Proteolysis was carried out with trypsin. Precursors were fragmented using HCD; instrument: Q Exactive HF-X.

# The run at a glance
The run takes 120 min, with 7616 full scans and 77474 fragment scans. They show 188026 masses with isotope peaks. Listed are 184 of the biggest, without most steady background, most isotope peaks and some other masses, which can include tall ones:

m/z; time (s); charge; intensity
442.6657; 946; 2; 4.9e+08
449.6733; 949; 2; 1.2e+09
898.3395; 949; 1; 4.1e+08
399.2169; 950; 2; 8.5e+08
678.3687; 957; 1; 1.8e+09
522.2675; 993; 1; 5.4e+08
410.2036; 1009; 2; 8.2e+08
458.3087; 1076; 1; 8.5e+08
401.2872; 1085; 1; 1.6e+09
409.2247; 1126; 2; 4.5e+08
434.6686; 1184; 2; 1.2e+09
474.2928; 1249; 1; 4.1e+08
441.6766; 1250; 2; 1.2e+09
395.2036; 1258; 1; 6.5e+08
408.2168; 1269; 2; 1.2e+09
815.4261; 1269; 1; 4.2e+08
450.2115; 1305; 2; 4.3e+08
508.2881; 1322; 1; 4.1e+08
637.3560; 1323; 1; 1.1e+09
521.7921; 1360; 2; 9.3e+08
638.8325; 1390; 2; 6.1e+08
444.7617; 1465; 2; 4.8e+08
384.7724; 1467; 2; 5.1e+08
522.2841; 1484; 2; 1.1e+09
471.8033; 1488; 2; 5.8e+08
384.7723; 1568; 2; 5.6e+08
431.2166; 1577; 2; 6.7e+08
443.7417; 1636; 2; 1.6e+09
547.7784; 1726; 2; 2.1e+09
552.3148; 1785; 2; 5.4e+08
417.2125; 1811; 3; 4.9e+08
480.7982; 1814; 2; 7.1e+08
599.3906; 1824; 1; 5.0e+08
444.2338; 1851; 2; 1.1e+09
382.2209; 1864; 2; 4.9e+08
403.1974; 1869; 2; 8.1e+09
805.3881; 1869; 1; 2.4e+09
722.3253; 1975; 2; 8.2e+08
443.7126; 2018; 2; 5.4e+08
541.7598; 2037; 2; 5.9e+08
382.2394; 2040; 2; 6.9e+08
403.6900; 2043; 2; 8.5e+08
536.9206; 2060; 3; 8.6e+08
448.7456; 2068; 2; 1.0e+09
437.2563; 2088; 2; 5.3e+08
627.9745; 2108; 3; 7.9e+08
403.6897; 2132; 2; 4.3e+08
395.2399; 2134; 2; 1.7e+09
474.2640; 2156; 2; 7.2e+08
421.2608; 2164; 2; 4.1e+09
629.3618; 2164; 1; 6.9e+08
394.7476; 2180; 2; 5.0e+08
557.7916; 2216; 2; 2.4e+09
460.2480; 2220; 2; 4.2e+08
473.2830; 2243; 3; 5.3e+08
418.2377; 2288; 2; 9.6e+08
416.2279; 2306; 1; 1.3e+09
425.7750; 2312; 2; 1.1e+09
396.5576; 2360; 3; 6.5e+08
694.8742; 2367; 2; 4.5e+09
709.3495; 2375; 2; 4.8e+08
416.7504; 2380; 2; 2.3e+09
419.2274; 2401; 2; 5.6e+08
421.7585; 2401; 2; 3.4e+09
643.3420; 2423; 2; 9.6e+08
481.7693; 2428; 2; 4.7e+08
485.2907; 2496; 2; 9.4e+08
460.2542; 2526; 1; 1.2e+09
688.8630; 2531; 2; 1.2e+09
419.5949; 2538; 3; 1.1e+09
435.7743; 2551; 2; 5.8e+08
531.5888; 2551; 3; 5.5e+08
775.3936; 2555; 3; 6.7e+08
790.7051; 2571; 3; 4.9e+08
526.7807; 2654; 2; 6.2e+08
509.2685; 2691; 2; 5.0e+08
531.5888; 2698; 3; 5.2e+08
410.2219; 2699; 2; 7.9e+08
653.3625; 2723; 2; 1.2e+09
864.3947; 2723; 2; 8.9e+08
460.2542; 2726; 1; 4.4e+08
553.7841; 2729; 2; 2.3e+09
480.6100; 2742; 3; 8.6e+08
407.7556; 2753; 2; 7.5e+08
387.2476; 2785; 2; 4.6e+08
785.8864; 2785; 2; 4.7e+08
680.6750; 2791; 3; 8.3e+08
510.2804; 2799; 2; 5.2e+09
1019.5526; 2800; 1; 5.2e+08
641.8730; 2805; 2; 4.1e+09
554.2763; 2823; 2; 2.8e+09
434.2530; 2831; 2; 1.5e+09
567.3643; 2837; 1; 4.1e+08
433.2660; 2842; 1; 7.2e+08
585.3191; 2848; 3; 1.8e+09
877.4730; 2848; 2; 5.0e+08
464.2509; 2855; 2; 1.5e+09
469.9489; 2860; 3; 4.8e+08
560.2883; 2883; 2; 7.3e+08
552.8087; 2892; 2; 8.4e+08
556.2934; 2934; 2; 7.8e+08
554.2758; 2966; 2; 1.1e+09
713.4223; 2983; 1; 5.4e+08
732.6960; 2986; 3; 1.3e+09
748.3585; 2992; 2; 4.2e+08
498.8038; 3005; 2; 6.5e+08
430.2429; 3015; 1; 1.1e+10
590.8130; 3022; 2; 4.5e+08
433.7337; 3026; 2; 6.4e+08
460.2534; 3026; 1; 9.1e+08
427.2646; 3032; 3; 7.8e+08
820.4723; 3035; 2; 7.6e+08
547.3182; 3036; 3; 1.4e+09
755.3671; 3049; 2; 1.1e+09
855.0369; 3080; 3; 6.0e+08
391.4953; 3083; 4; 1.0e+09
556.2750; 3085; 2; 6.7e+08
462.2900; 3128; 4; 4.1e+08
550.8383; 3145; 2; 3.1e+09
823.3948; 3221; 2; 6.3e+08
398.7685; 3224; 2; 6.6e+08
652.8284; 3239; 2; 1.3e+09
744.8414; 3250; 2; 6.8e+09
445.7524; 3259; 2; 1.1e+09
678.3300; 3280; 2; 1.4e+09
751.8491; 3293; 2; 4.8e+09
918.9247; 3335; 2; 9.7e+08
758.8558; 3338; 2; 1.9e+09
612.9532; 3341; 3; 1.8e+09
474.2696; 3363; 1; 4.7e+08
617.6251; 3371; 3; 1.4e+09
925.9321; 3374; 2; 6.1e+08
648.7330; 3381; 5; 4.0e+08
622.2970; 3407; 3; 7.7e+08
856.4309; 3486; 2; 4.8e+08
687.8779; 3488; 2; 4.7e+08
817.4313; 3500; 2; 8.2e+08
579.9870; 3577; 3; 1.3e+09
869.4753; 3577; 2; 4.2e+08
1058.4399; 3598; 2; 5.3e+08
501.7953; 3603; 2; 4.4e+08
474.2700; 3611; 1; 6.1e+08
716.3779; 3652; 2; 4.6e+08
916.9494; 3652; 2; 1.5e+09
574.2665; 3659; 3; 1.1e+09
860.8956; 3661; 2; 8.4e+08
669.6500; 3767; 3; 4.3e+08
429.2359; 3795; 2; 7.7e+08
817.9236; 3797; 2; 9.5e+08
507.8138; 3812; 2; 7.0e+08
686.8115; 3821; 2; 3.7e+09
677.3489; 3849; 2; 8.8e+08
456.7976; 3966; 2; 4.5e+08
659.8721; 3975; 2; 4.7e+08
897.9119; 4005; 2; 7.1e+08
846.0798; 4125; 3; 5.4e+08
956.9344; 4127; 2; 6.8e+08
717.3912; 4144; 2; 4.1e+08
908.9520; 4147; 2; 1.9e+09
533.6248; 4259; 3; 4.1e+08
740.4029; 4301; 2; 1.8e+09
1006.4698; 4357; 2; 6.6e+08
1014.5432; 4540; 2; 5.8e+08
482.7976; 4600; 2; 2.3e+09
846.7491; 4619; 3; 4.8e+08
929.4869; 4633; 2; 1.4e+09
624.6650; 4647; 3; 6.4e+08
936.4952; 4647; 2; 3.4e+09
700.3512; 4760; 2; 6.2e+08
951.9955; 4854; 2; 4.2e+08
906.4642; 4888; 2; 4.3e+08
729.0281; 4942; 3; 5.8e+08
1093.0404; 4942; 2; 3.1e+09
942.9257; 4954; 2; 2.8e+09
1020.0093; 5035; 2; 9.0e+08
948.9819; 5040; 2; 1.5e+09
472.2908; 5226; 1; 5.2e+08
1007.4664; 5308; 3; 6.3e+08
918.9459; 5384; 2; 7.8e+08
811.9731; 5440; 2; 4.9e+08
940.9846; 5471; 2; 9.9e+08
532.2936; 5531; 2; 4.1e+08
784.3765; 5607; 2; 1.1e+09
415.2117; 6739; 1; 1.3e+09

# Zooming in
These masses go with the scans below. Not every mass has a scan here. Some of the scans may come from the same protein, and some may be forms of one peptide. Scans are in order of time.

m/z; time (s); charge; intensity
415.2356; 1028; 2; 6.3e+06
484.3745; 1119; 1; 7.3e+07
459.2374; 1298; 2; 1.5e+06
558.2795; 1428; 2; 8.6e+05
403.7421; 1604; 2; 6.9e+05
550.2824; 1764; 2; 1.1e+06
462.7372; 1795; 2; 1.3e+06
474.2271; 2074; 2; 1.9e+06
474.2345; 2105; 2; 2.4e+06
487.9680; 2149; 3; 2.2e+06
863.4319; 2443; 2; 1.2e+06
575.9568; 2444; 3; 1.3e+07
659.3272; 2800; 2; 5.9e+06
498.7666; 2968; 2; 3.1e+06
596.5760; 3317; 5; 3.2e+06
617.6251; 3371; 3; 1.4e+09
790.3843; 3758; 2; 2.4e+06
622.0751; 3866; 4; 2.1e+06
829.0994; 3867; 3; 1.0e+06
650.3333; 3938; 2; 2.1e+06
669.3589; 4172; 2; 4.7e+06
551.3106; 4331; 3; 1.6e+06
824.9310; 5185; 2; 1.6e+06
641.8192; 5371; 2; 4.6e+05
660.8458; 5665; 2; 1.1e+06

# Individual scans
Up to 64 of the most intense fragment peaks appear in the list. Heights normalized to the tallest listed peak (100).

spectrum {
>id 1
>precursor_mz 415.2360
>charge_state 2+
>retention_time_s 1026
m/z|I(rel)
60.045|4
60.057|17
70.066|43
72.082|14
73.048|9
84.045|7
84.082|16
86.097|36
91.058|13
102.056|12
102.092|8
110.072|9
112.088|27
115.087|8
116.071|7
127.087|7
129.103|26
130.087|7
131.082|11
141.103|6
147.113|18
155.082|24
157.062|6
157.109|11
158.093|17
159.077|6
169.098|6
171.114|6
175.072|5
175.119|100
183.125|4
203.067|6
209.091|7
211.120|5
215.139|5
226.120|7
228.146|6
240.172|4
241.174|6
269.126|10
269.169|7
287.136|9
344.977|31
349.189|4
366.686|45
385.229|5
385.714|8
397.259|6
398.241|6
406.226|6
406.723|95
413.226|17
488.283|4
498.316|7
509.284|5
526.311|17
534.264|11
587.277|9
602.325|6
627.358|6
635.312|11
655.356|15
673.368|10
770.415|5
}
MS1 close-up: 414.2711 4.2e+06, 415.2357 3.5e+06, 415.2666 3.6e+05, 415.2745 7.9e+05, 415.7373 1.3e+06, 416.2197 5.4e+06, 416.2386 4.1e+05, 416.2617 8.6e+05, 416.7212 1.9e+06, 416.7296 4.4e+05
Ranking:
#1 RANLAER	85%
#2 RNAALER	10%
Peak annotations (best match): imm(E-H2O) (84.045), imm(L/I) (86.097), imm(E) (102.056), imm(R-NH3) (112.088), y1-H2O (157.109), y1-NH3 (158.093), y1 (175.119), b2-NH3 (211.120), b2 (228.146), y2-NH3 (287.136), precursor-H2O++ (406.226), precursor-NH3++ (406.723), y4 (488.283), a5 (498.316), b5-NH3 (509.284), b5 (526.311), y5 (602.325), a6 (627.358), b6 (655.356), y6 (673.368)

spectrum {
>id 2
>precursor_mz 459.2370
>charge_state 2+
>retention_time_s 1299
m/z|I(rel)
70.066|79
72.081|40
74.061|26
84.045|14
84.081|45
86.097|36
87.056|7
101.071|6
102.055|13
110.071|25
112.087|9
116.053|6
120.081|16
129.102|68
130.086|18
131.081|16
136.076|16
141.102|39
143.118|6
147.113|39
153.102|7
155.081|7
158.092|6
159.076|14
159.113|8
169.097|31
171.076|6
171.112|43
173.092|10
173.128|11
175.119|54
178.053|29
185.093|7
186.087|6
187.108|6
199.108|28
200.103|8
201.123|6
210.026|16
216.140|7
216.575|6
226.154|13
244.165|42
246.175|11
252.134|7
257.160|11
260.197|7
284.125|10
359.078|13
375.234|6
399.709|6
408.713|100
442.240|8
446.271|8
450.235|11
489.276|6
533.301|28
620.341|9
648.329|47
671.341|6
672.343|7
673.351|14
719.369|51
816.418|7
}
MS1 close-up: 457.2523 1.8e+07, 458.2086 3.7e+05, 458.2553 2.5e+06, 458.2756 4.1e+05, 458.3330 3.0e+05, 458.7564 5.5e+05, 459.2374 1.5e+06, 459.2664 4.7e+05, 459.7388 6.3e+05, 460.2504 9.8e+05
Ranking:
#1 TPADSATVR	99%
Peak annotations: imm(P) (70.066), imm(V) (72.081), a1 (74.061), imm(R-NH3) (112.087), internal-SA-CO (131.081), internal-PA-CO (141.102), internal-AT-H2O (155.081), y1-NH3 (158.092), internal-SA (159.076), internal-PA (169.097), a2 (171.112), internal-AT (173.092), internal-TV-CO (173.128), y1 (175.119), b2 (199.108), internal-TV (201.123), b3-H2O (252.134), y2-NH3 (257.160), internal-PAD (284.125), y3 (375.234), y8-H2O++ (399.709), y8++ (408.713), y4 (446.271), precursor-H2O++ (450.235), y5 (533.301), y6 (648.329), y7 (719.369), y8 (816.418)

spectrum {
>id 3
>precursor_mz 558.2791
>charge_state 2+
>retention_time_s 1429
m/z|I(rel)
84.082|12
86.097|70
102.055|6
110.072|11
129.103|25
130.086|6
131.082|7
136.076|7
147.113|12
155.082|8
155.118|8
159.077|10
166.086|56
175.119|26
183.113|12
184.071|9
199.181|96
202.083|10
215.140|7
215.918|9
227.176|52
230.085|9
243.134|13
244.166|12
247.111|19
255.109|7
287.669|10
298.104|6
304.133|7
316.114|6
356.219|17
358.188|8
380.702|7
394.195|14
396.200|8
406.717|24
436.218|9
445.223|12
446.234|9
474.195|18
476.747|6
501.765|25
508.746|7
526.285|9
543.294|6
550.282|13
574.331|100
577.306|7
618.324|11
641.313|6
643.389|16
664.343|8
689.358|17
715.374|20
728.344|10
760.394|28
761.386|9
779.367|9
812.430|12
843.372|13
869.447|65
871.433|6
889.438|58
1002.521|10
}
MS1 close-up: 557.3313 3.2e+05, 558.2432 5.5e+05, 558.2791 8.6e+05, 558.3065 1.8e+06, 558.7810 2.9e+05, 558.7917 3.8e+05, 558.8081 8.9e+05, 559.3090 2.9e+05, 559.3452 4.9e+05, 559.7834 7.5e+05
Ranking:
#1 VM(ox)GPPPTSGTR	99%
Peak annotations: y1 (175.119), b2-CH4SO (183.113), b2 (247.111), b3 (304.133), y7++ (358.188), y8++ (406.717), y10-CH4SO++ (476.747), y10++ (508.746), y6 (618.324), y7 (715.374), y8 (812.430), y9 (869.447)
Likely also present: ILEADPSSRK, charge 2, m/z 558.31; its peaks: y1 (147.113), b2 (227.176), b3 (356.219), y5 (574.331), y6 (689.358), y7 (760.394), y8 (889.438), y9 (1002.521)

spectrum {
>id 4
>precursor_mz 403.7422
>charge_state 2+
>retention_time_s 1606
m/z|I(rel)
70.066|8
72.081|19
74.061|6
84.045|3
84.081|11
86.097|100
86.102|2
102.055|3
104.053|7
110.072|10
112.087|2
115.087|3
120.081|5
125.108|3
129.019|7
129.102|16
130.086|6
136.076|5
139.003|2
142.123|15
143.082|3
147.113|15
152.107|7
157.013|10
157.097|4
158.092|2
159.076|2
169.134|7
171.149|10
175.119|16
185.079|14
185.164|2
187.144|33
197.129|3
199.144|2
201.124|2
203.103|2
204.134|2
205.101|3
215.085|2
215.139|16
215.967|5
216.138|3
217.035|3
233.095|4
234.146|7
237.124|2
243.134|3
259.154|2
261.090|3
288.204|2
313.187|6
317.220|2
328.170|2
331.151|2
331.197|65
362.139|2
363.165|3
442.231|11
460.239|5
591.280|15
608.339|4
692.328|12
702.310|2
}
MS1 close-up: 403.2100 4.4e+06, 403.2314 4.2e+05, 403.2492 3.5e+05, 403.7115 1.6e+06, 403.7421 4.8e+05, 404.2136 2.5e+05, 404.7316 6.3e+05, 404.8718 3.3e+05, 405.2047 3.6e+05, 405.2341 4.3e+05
Ranking: not identified

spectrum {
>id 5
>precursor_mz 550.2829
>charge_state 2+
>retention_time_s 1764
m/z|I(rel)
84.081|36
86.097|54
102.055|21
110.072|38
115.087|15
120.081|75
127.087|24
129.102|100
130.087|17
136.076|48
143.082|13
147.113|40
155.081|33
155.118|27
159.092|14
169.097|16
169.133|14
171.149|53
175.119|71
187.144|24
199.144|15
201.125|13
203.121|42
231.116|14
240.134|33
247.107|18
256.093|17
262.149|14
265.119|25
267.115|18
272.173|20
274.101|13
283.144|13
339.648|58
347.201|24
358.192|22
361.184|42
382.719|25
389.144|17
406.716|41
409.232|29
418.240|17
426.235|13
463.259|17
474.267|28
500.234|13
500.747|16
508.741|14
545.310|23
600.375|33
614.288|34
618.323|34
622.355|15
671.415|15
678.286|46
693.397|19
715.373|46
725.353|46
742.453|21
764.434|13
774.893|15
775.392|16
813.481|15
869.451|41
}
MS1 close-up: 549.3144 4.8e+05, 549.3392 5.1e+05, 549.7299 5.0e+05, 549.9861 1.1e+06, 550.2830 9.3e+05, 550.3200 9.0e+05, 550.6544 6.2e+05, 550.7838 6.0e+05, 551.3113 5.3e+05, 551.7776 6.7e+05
Relative to scan 3, the neutral mass is about 15.99 Da lighter. Shared peaks include that scan's y1, y6, y7, y7++, y8++ and y9. Shifted by that mass, divided by the ion's charge: that scan's b2 to 231.116, y10++ to 500.747.
Ranking:
#1 VMGPPPTSGTR	99%
Peak annotations: y1 (175.119), a2 (203.121), b2 (231.116), y7++ (358.192), y8++ (406.716), y10++ (500.747), y6 (618.323), y7 (715.373), y9 (869.451)
Likely also present: KEPAPVAAAAAAPVEKK, charge 3, m/z 549.99; its peaks: y1 (147.113), b4 (426.235), y5 (600.375), b6 (622.355), b7 (693.397), b8 (764.434), y8 (813.481)

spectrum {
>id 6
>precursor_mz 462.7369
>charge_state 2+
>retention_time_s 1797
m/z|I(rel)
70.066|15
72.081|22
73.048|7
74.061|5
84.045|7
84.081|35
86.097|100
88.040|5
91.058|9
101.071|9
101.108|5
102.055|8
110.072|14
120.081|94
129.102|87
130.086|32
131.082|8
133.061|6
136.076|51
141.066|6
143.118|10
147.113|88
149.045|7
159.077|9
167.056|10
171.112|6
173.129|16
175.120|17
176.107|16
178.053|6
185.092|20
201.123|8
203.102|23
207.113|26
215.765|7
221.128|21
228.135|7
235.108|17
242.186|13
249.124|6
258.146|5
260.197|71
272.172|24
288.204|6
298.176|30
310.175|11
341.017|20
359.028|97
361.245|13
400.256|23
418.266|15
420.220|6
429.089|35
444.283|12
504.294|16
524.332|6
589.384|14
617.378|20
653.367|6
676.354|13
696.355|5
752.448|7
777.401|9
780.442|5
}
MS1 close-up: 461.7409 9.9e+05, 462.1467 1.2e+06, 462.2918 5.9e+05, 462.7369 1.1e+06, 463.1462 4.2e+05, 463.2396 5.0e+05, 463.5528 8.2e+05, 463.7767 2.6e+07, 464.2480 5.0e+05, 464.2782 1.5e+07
Ranking:
#1 FTEETGIK	98%
Peak annotations: imm(T) (74.061), imm(E-H2O) (84.045), imm(K-NH3) (84.081), imm(L/I) (86.097), imm(K) (101.108), imm(E) (102.055), imm(F) (120.081), y1-H2O (129.102), y1-NH3 (130.086), y1 (147.113), y4-NH3++ (201.123), a2 (221.128), y2-H2O (242.186), b2 (249.124), y2 (260.197), y4-H2O (400.256), y4 (418.266), y6 (676.354), y7 (777.401)

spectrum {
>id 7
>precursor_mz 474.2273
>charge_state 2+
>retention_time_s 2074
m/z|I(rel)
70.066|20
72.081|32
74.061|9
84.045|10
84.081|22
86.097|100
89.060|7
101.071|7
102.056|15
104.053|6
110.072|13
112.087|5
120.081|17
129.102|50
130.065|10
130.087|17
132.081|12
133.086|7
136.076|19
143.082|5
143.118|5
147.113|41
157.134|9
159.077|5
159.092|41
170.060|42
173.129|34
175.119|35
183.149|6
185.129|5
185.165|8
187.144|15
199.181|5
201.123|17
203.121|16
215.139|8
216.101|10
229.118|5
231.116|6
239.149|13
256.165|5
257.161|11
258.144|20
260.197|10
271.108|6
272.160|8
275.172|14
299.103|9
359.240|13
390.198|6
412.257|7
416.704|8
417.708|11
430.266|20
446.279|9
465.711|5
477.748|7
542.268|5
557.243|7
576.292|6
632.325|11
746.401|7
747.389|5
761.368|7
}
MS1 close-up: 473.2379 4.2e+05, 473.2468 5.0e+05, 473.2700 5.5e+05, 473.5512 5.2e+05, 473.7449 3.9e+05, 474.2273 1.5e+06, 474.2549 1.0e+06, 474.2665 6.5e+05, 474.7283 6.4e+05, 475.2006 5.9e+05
Ranking:
#1 WEELDQK	99%
Peak annotations: imm(E-H2O) (84.045), imm(K-NH3) (84.081), imm(L/I) (86.097), imm(Q) (101.071), imm(E) (102.056), y1-H2O (129.102), y1-NH3 (130.087), y1 (147.113), imm(W) (159.092), y2-H2O (257.161), y2-NH3 (258.144), y2 (275.172), y3 (390.198), precursor-NH3++ (465.711), y5 (632.325), y6 (761.368)

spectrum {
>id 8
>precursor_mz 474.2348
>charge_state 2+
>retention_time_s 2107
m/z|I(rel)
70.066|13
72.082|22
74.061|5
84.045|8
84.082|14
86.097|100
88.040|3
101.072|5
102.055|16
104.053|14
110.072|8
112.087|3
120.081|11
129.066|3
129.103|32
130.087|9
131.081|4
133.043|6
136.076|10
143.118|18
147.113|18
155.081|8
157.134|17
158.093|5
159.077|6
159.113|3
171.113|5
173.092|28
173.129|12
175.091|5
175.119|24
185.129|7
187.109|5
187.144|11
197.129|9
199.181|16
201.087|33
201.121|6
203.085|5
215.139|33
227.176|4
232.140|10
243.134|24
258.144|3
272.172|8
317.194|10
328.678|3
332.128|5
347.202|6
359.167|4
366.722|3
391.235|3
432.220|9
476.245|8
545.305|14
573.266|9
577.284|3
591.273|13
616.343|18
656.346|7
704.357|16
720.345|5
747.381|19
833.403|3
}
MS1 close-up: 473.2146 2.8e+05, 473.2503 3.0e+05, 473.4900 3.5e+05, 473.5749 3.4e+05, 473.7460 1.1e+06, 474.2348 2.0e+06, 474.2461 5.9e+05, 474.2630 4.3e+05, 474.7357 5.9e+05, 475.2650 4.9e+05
Ranking:
#1 EAMEAVAAR	30%
#2 something else	70%
Peak annotations: imm(V) (72.082), imm(E-H2O) (84.045), a1 (102.055), imm(M) (104.053), imm(R-NH3) (112.087), y1-NH3 (158.093), a2 (173.092), y1 (175.119), b2 (201.087), y3 (317.194), b3 (332.128), y6 (616.343), y7 (747.381)

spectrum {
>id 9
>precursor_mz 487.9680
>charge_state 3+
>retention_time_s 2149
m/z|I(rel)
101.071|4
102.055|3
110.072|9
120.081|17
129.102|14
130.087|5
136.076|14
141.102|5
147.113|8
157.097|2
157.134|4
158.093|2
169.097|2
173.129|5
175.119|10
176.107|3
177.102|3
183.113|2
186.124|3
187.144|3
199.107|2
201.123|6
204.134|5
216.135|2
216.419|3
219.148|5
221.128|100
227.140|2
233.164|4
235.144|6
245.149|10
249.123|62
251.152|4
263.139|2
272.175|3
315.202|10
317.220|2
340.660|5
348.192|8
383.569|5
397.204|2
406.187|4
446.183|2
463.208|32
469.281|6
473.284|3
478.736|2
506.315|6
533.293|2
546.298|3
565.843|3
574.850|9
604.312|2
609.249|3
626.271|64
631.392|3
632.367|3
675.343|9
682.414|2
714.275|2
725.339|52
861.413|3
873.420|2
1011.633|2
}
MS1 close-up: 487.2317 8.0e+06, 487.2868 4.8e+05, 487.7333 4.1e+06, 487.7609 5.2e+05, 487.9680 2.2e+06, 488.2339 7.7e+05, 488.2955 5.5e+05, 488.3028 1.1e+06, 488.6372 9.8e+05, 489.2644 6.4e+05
Ranking:
#1 VTIHTARPGVIIGK	90%
Peak annotations: imm(H) (110.072), y1-H2O (129.102), y1-NH3 (130.087), y1 (147.113), a2 (173.129), b2-H2O (183.113), y2-H2O (186.124), b2 (201.123), y2 (204.134), y3 (317.220), y11+++ (383.569), y10++ (506.315), y11-H2O++ (565.843), y11++ (574.850), y12++ (631.392), y10 (1011.633)

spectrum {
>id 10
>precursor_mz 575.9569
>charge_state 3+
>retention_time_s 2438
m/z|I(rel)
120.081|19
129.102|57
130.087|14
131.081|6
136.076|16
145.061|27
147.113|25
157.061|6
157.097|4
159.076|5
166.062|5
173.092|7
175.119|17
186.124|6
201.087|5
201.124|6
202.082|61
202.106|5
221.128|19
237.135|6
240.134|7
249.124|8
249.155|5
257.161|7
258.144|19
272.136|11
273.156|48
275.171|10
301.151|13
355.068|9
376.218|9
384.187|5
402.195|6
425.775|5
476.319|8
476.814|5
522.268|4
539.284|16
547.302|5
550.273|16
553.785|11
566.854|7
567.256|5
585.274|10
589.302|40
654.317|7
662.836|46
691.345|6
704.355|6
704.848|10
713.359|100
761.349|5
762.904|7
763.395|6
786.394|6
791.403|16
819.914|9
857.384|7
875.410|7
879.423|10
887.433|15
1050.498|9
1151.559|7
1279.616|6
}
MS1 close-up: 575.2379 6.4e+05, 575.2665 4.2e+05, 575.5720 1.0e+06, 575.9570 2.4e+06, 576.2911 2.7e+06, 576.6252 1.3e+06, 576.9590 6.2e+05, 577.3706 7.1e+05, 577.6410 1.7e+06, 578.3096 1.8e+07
Ranking:
#1 SGGVTFAARPQDYTQK	99%
Peak annotations: imm(F) (120.081), y1-H2O (129.102), y1-NH3 (130.087), imm(Y) (136.076), b2 (145.061), y1 (147.113), internal-GV (157.097), internal-VT (201.124), b3 (202.082), internal-TF-CO (221.128), internal-TF (249.124), y2-H2O (257.161), y2-NH3 (258.144), a4 (273.156), y2 (275.171), b4 (301.151), y3 (376.218), b5-H2O (384.187), b5 (402.195), y4 (539.284), y9++ (553.785), y10++ (589.302), y5 (654.317), y11++ (662.836), b8 (691.345), y12-H2O++ (704.355), y12-NH3++ (704.848), y12++ (713.359), y13++ (762.904), y14++ (791.403), y15++ (819.914), y7 (879.423)

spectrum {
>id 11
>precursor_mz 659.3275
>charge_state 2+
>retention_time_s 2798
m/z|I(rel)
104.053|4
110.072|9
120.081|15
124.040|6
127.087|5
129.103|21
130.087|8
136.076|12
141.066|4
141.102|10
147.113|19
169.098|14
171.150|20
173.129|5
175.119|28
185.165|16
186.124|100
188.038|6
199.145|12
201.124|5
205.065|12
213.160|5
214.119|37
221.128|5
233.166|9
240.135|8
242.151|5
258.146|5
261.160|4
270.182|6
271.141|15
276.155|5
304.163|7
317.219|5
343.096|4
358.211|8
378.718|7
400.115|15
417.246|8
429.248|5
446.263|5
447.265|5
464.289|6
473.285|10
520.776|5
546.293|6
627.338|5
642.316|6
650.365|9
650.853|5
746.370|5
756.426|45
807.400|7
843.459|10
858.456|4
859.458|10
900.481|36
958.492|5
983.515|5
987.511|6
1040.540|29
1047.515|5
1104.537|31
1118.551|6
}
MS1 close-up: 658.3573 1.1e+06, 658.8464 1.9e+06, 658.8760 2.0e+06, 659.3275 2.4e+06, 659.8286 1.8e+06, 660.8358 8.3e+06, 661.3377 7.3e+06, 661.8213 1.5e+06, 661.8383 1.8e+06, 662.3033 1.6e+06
Ranking:
#1 NVGM(ox)GSPLEIER	99%
Peak annotations: imm(M) (104.053), y1 (175.119), a2 (186.124), internal-GM(ox) (205.065), b2 (214.119), b3 (271.141), y2 (304.163), y6++ (378.718), y3 (417.246), y4 (546.293), y6 (756.426), y7 (843.459), y8 (900.481), y9-CH4SO (983.515), y10-CH4SO (1040.540), y9 (1047.515), y10 (1104.537)

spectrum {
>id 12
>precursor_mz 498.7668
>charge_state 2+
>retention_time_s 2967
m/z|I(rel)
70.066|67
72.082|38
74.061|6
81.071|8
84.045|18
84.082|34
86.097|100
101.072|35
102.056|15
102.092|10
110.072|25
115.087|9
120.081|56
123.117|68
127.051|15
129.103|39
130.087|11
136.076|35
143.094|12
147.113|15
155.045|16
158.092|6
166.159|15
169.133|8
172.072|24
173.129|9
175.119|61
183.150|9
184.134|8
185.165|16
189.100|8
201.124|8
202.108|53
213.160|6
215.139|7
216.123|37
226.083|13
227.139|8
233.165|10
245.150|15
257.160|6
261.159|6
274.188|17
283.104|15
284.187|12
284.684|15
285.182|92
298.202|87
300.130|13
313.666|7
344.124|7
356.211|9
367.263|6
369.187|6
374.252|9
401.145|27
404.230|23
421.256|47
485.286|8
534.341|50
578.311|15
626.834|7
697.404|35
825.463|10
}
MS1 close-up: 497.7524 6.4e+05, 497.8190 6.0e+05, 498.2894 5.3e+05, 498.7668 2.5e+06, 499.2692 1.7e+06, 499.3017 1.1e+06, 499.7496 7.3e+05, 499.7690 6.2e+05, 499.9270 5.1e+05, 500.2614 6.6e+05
Ranking:
#1 GNQYLFVR	95%
Peak annotations: imm(V) (72.082), imm(Q-NH3) (84.045), imm(L/I) (86.097), imm(Q) (101.072), imm(F) (120.081), imm(Y) (136.076), b2-NH3 (155.045), y1-NH3 (158.092), b2 (172.072), y1 (175.119), y2-NH3 (257.160), y2 (274.188), b3-NH3 (283.104), b3 (300.130), y3-NH3 (404.230), y3 (421.256), y4 (534.341), y5 (697.404), y6 (825.463)

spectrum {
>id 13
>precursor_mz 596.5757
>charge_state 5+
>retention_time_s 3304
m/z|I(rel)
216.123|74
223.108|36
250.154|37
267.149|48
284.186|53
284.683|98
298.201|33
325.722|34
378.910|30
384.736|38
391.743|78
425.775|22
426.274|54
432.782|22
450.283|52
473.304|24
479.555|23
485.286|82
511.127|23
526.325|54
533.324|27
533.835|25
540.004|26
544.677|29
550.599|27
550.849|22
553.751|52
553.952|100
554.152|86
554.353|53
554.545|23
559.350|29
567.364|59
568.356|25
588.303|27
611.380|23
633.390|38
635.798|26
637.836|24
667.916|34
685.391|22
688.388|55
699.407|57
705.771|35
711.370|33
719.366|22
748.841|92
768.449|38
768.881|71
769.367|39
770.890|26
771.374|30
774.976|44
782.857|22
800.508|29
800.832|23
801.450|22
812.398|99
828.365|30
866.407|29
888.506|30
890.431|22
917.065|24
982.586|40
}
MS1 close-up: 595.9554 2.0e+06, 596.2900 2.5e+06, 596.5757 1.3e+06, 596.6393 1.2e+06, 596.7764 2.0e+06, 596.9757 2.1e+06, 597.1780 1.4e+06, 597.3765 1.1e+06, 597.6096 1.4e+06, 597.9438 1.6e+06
Ranking: none found

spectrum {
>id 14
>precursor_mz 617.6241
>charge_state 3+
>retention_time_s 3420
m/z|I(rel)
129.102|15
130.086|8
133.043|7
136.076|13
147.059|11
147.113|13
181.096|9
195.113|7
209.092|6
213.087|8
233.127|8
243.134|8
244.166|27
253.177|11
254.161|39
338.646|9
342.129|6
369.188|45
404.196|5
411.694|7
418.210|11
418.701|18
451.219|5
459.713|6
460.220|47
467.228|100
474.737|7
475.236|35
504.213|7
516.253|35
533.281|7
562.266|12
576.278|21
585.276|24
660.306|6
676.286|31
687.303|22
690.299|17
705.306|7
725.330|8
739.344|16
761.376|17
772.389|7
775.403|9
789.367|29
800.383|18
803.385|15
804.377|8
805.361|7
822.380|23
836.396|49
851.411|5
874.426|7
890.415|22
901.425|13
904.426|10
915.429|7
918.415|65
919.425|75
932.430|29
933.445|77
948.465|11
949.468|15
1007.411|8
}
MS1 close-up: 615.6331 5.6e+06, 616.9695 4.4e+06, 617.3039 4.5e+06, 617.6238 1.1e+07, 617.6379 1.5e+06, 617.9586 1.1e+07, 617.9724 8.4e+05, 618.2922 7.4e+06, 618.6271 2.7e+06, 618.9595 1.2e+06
Ranking: no reliable match

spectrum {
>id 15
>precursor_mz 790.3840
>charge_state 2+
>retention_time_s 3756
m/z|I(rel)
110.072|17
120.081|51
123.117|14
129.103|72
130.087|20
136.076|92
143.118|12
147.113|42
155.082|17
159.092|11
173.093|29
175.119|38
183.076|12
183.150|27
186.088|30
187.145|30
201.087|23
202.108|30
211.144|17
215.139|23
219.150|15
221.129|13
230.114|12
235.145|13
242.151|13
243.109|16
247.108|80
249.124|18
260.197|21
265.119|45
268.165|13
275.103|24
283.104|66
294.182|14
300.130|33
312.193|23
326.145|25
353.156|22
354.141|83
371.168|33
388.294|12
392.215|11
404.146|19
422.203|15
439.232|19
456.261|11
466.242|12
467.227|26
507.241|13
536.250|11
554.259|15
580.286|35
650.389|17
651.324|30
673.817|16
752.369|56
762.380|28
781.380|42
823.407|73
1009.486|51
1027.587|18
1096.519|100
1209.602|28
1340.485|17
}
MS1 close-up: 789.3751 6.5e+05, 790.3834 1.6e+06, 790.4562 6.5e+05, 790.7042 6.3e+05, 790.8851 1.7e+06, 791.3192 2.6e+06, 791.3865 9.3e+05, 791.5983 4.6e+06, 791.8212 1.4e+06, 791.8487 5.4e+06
Ranking:
#1 QGNALSWATAGGSGFR	99%
Peak annotations: imm(F) (120.081), internal-AT-H2O (155.082), imm(W) (159.092), internal-AT (173.093), y1 (175.119), b2 (186.088), internal-TAG (230.114), internal-GNA (243.109), b3-NH3 (283.104), b3 (300.130), b4-H2O (353.156), b4-NH3 (354.141), b4 (371.168), y4 (466.242), b5-NH3 (467.227), b6-NH3 (554.259), y6 (580.286), y7 (651.324), y8 (752.369), precursor-H2O++ (781.380), y9 (823.407), y10 (1009.486), y11 (1096.519), y12 (1209.602)

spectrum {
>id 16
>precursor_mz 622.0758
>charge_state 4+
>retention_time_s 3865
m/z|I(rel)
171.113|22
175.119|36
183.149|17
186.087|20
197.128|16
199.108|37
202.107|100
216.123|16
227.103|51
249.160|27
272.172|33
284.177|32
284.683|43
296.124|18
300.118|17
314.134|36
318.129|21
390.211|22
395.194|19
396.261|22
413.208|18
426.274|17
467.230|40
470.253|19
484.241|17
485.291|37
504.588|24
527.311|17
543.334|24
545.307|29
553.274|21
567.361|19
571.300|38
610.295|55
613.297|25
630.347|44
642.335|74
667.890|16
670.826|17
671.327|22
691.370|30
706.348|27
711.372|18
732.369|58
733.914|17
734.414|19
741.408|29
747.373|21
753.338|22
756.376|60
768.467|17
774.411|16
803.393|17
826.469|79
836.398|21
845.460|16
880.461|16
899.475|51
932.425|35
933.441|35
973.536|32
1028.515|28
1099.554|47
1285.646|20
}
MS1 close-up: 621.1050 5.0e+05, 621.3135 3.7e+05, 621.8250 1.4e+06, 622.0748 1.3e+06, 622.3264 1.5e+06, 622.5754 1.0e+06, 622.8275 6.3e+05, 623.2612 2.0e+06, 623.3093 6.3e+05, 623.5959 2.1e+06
Ranking:
#1 STEIKAPVFPESVAEGTVATWHK picked at isotope +1	99%
Peak annotations: internal-PES-H2O (296.124), b3-H2O (300.118), internal-PES (314.134), b3 (318.129), internal-KAPV (396.261), b4-H2O (413.208), y3 (470.253), internal-PESVA (484.241), y14+++ (504.588), y4 (571.300), b6 (630.347), y5 (642.335), y6 (741.408), y14-H2O++ (747.373), y14++ (756.376), b8 (826.469), y8 (899.475), b9 (973.536), y9 (1028.515), y10 (1099.554), y12 (1285.646)

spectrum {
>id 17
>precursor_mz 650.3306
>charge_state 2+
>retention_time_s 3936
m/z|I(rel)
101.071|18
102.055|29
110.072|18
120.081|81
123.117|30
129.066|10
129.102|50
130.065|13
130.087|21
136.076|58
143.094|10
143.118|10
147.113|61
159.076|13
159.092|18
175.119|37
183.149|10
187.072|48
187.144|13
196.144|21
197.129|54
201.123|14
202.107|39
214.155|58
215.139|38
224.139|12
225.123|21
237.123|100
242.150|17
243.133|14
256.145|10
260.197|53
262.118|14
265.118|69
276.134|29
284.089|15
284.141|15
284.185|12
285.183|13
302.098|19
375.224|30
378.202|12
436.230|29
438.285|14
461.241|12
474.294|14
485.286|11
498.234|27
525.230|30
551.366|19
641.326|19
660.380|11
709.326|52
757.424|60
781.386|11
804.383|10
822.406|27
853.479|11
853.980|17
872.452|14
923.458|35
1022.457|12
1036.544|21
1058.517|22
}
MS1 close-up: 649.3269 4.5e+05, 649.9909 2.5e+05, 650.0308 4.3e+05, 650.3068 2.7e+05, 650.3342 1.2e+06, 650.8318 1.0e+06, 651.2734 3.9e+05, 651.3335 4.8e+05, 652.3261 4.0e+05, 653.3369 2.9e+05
Ranking:
#1 QLGEDPWVDIK	99%
Peak annotations: a1 (101.071), imm(E) (102.055), y1-H2O (129.102), y1-NH3 (130.087), y1 (147.113), imm(W) (159.092), a2 (214.155), b2-H2O (224.139), b2-NH3 (225.123), b2 (242.150), y2 (260.197), internal-GED-H2O (284.089), internal-GED (302.098), y3 (375.224), y4 (474.294), internal-DPWV (498.234), b5-H2O (525.230), precursor-H2O++ (641.326), y6 (757.424), y7 (872.452), b9-H2O (1022.457), y9 (1058.517)

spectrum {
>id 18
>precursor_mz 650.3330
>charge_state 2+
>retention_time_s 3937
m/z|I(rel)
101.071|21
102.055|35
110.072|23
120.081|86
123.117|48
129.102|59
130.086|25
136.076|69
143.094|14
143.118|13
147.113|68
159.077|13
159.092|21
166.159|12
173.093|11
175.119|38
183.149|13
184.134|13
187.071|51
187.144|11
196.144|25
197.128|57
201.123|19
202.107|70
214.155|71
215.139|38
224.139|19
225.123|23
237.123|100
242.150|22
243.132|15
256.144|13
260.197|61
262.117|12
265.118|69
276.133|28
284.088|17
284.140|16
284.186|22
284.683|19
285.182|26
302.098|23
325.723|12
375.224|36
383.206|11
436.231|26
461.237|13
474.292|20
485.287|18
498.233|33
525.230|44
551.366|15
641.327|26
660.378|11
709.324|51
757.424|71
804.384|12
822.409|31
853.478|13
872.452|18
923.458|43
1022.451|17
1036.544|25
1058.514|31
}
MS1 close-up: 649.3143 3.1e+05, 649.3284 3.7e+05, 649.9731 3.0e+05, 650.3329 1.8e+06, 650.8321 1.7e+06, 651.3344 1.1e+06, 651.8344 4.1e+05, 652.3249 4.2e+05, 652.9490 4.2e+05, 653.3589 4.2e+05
Same precursor as scan 17 and at about the same time. Shared peaks include that scan's b2, y1, y2, y3, y4, y6, y7 and y9.
Ranking:
#1 QLGEDPWVDIK	99%
Peak annotations: a1 (101.071), imm(E) (102.055), y1-H2O (129.102), y1-NH3 (130.086), y1 (147.113), imm(W) (159.092), a2 (214.155), b2-H2O (224.139), b2-NH3 (225.123), b2 (242.150), y2 (260.197), internal-GED-H2O (284.088), internal-GED (302.098), y3 (375.224), internal-PWV (383.206), y4 (474.292), internal-DPWV (498.233), b5-H2O (525.230), precursor-H2O++ (641.327), y5 (660.378), y6 (757.424), y7 (872.452), b9-H2O (1022.451), y9 (1058.514)

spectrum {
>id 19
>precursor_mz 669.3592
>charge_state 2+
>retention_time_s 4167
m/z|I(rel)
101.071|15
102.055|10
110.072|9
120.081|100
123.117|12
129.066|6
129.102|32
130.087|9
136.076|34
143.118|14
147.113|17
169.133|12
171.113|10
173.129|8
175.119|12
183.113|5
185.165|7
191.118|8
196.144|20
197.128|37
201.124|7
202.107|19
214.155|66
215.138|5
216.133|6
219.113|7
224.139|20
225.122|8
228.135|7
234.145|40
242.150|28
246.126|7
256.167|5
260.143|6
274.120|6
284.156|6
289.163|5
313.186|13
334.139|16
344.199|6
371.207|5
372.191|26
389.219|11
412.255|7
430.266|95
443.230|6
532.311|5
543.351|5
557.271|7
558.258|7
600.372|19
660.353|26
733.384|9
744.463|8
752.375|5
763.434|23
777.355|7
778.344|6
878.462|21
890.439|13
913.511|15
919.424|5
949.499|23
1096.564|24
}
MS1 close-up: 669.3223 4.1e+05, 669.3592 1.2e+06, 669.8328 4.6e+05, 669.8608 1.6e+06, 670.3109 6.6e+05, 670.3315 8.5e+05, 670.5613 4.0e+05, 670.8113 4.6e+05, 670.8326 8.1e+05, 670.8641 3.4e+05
Ranking:
#1 QLFADYGLPVSK	99%
Peak annotations: a1 (101.071), imm(F) (120.081), y1-H2O (129.102), y1-NH3 (130.087), imm(Y) (136.076), internal-GL-CO (143.118), y1 (147.113), internal-PV-CO (169.133), internal-GL (171.113), internal-FA-CO (191.118), internal-PV (197.128), a2 (214.155), y2-H2O (216.133), internal-FA (219.113), b2-H2O (224.139), b2-NH3 (225.122), y2 (234.145), b2 (242.150), internal-FAD (334.139), b3-H2O (371.207), b3-NH3 (372.191), b3 (389.219), y4-H2O (412.255), y4 (430.266), b4-NH3 (443.230), y5 (543.351), b5-H2O (557.271), b5-NH3 (558.258), y6 (600.372), precursor-H2O++ (660.353), y7 (763.434), b7-H2O (777.355), b7-NH3 (778.344), y8 (878.462), b8-H2O (890.439), y9 (949.499), y10 (1096.564)

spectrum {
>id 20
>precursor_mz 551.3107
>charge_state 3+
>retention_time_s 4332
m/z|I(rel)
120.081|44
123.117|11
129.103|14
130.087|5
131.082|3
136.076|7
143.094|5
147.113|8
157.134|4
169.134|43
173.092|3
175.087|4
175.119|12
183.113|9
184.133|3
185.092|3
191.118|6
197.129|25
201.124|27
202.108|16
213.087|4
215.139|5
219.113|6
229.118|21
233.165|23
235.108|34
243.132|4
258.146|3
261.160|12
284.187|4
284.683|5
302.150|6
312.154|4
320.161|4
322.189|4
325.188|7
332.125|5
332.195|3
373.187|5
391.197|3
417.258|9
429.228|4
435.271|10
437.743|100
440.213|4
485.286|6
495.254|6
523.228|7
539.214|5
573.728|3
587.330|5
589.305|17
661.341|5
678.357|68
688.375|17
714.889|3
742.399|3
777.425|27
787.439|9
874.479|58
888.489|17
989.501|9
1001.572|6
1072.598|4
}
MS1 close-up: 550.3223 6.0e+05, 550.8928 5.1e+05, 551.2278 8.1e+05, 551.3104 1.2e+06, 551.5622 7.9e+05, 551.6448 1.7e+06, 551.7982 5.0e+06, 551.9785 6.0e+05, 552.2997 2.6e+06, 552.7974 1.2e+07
Ranking:
#1 IFAFTALTVVGDGKGR	99%
Peak annotations: imm(F) (120.081), y1 (175.119), a2 (233.165), b2 (261.160), internal-AFT-H2O (302.150), internal-AFT (320.161), b3 (332.195), internal-AFTA (391.197), y4 (417.258), y12++ (587.330), y6 (589.305), y7 (688.375), y8 (787.439), y9 (888.489), y10 (1001.572), y11 (1072.598)
Likely also present: IDPVQDLFR, charge 2, m/z 551.80; its peaks: b2 (229.118), y2 (322.189), y3 (435.271), y5 (678.357), y6 (777.425), y7 (874.479), y8 (989.501)

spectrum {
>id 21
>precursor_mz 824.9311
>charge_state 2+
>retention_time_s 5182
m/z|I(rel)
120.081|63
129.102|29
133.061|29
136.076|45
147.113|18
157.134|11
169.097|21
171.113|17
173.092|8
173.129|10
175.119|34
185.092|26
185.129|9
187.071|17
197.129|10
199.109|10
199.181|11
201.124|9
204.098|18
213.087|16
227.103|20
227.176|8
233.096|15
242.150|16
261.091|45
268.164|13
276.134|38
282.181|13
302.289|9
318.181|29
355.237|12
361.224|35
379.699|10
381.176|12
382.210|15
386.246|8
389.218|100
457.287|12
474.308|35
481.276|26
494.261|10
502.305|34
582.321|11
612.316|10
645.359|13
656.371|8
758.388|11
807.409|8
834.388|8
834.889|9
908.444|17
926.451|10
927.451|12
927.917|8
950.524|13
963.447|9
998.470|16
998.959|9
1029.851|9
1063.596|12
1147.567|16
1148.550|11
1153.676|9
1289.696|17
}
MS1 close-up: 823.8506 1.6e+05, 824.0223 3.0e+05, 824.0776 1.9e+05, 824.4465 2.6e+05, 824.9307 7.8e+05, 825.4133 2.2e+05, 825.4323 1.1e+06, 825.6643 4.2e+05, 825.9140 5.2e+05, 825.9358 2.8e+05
Ranking:
#1 MEVPEIYDGIIEIK	90%
Peak annotations: y1-H2O (129.102), imm(Y) (136.076), y1 (147.113), a2 (233.096), b2 (261.091), y11++ (645.359), y8 (950.524), y9 (1063.596), y11 (1289.696)

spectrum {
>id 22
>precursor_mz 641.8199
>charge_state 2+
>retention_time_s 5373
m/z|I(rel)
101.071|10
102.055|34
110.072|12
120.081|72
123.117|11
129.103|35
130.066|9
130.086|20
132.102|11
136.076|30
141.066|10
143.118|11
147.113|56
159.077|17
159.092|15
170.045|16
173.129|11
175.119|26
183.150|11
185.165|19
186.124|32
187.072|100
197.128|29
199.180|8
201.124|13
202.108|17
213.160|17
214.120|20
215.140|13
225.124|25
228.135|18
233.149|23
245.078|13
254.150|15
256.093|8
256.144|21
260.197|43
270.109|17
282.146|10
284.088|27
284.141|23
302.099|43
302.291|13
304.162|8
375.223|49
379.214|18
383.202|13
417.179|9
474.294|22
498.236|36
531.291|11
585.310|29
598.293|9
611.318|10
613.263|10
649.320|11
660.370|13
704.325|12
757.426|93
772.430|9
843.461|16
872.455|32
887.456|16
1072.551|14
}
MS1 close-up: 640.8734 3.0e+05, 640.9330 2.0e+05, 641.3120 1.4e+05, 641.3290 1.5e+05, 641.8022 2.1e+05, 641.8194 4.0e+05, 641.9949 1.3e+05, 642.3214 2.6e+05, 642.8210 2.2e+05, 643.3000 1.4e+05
Against scan 17, this peptide measures about 17.02 Da lighter. Recurring here: scan 17's y1, y2, y3, y4, y6 and y7. Shifted by that mass: that scan's b2 to 225.124.
Ranking:
#1 (pyro)-QLGEDPWVDIK	99%
Peak annotations: imm(Q) (101.071), imm(E) (102.055), y1-H2O (129.103), y1-NH3 (130.086), y1 (147.113), imm(W) (159.092), a2 (197.128), b2 (225.124), a3 (254.150), y2 (260.197), b3 (282.146), internal-GED-H2O (284.088), internal-GED (302.099), y3 (375.223), y6++ (379.214), y4 (474.294), internal-DPWV (498.236), internal-PWVDI (611.318), y5 (660.370), y6 (757.426), y7 (872.455)

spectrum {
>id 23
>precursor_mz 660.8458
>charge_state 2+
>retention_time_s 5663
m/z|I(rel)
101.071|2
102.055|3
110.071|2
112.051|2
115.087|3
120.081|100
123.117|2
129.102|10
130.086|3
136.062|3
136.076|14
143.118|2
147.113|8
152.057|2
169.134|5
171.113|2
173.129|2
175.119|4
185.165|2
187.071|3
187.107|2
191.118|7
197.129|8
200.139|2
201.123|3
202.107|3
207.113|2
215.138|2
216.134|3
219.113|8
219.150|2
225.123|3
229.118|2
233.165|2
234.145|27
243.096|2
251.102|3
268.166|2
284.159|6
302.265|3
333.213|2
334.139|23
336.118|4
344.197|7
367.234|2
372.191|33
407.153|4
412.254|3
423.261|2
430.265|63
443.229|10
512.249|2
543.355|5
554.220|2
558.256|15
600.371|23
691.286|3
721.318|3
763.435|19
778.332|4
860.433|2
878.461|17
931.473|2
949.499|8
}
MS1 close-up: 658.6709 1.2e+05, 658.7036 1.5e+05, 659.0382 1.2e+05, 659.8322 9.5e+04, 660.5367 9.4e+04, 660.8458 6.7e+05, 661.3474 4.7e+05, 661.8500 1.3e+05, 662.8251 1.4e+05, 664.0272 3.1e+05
Against scan 19, the neutral mass is about 17.03 Da lighter. Recurring here: that scan's y1, y2, y4, y5, y6, y7, y8 and y9. Shifted by that mass: that scan's b2 to 225.123, b3 to 372.191.
Ranking:
#1 (pyro)-QLFADYGLPVSK	99%
Peak annotations: imm(Q) (101.071), imm(F) (120.081), y1-H2O (129.102), y1-NH3 (130.086), imm(Y) (136.076), internal-GL-CO (143.118), y1 (147.113), internal-GL (171.113), internal-AD (187.071), internal-VS (187.107), internal-FA-CO (191.118), a2 (197.129), b2-H2O (207.113), y2-H2O (216.134), internal-FA (219.113), b2 (225.123), y2 (234.145), internal-GLP (268.166), internal-PVS (284.159), y3 (333.213), internal-FAD (334.139), internal-DYG (336.118), a3 (344.197), internal-GLPV (367.234), b3 (372.191), internal-ADYG (407.153), y4-H2O (412.254), y4 (430.265), b4 (443.229), y5 (543.355), b5 (558.256), y6 (600.371), b6 (721.318), y7 (763.435), y8 (878.461), y9 (949.499)

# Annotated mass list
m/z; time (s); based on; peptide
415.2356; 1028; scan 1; RANLAER
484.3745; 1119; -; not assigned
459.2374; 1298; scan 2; TPADSATVR
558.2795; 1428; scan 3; VM(ox)GPPPTSGTR
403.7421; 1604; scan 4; not assigned
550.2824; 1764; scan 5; VMGPPPTSGTR
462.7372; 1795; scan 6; FTEETGIK
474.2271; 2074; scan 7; WEELDQK
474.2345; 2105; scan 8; EAMEAVAAR (only a guess)
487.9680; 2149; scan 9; VTIHTARPGVIIGK
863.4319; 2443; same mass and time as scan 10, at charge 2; SGGVTFAARPQDYTQK
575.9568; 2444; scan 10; SGGVTFAARPQDYTQK
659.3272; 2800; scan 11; NVGM(ox)GSPLEIER
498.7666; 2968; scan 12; GNQYLFVR
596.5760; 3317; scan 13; not assigned
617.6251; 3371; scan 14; not assigned
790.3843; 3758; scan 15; QGNALSWATAGGSGFR
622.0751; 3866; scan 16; STEIKAPVFPESVAEGTVATWHK picked at isotope +1
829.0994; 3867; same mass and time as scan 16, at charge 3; STEIKAPVFPESVAEGTVATWHK picked at isotope +1
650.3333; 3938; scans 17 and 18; QLGEDPWVDIK
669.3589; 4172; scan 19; QLFADYGLPVSK
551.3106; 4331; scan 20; IFAFTALTVVGDGKGR
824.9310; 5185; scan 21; MEVPEIYDGIIEIK
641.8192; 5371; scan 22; (pyro)-QLGEDPWVDIK
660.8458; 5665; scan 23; (pyro)-QLFADYGLPVSK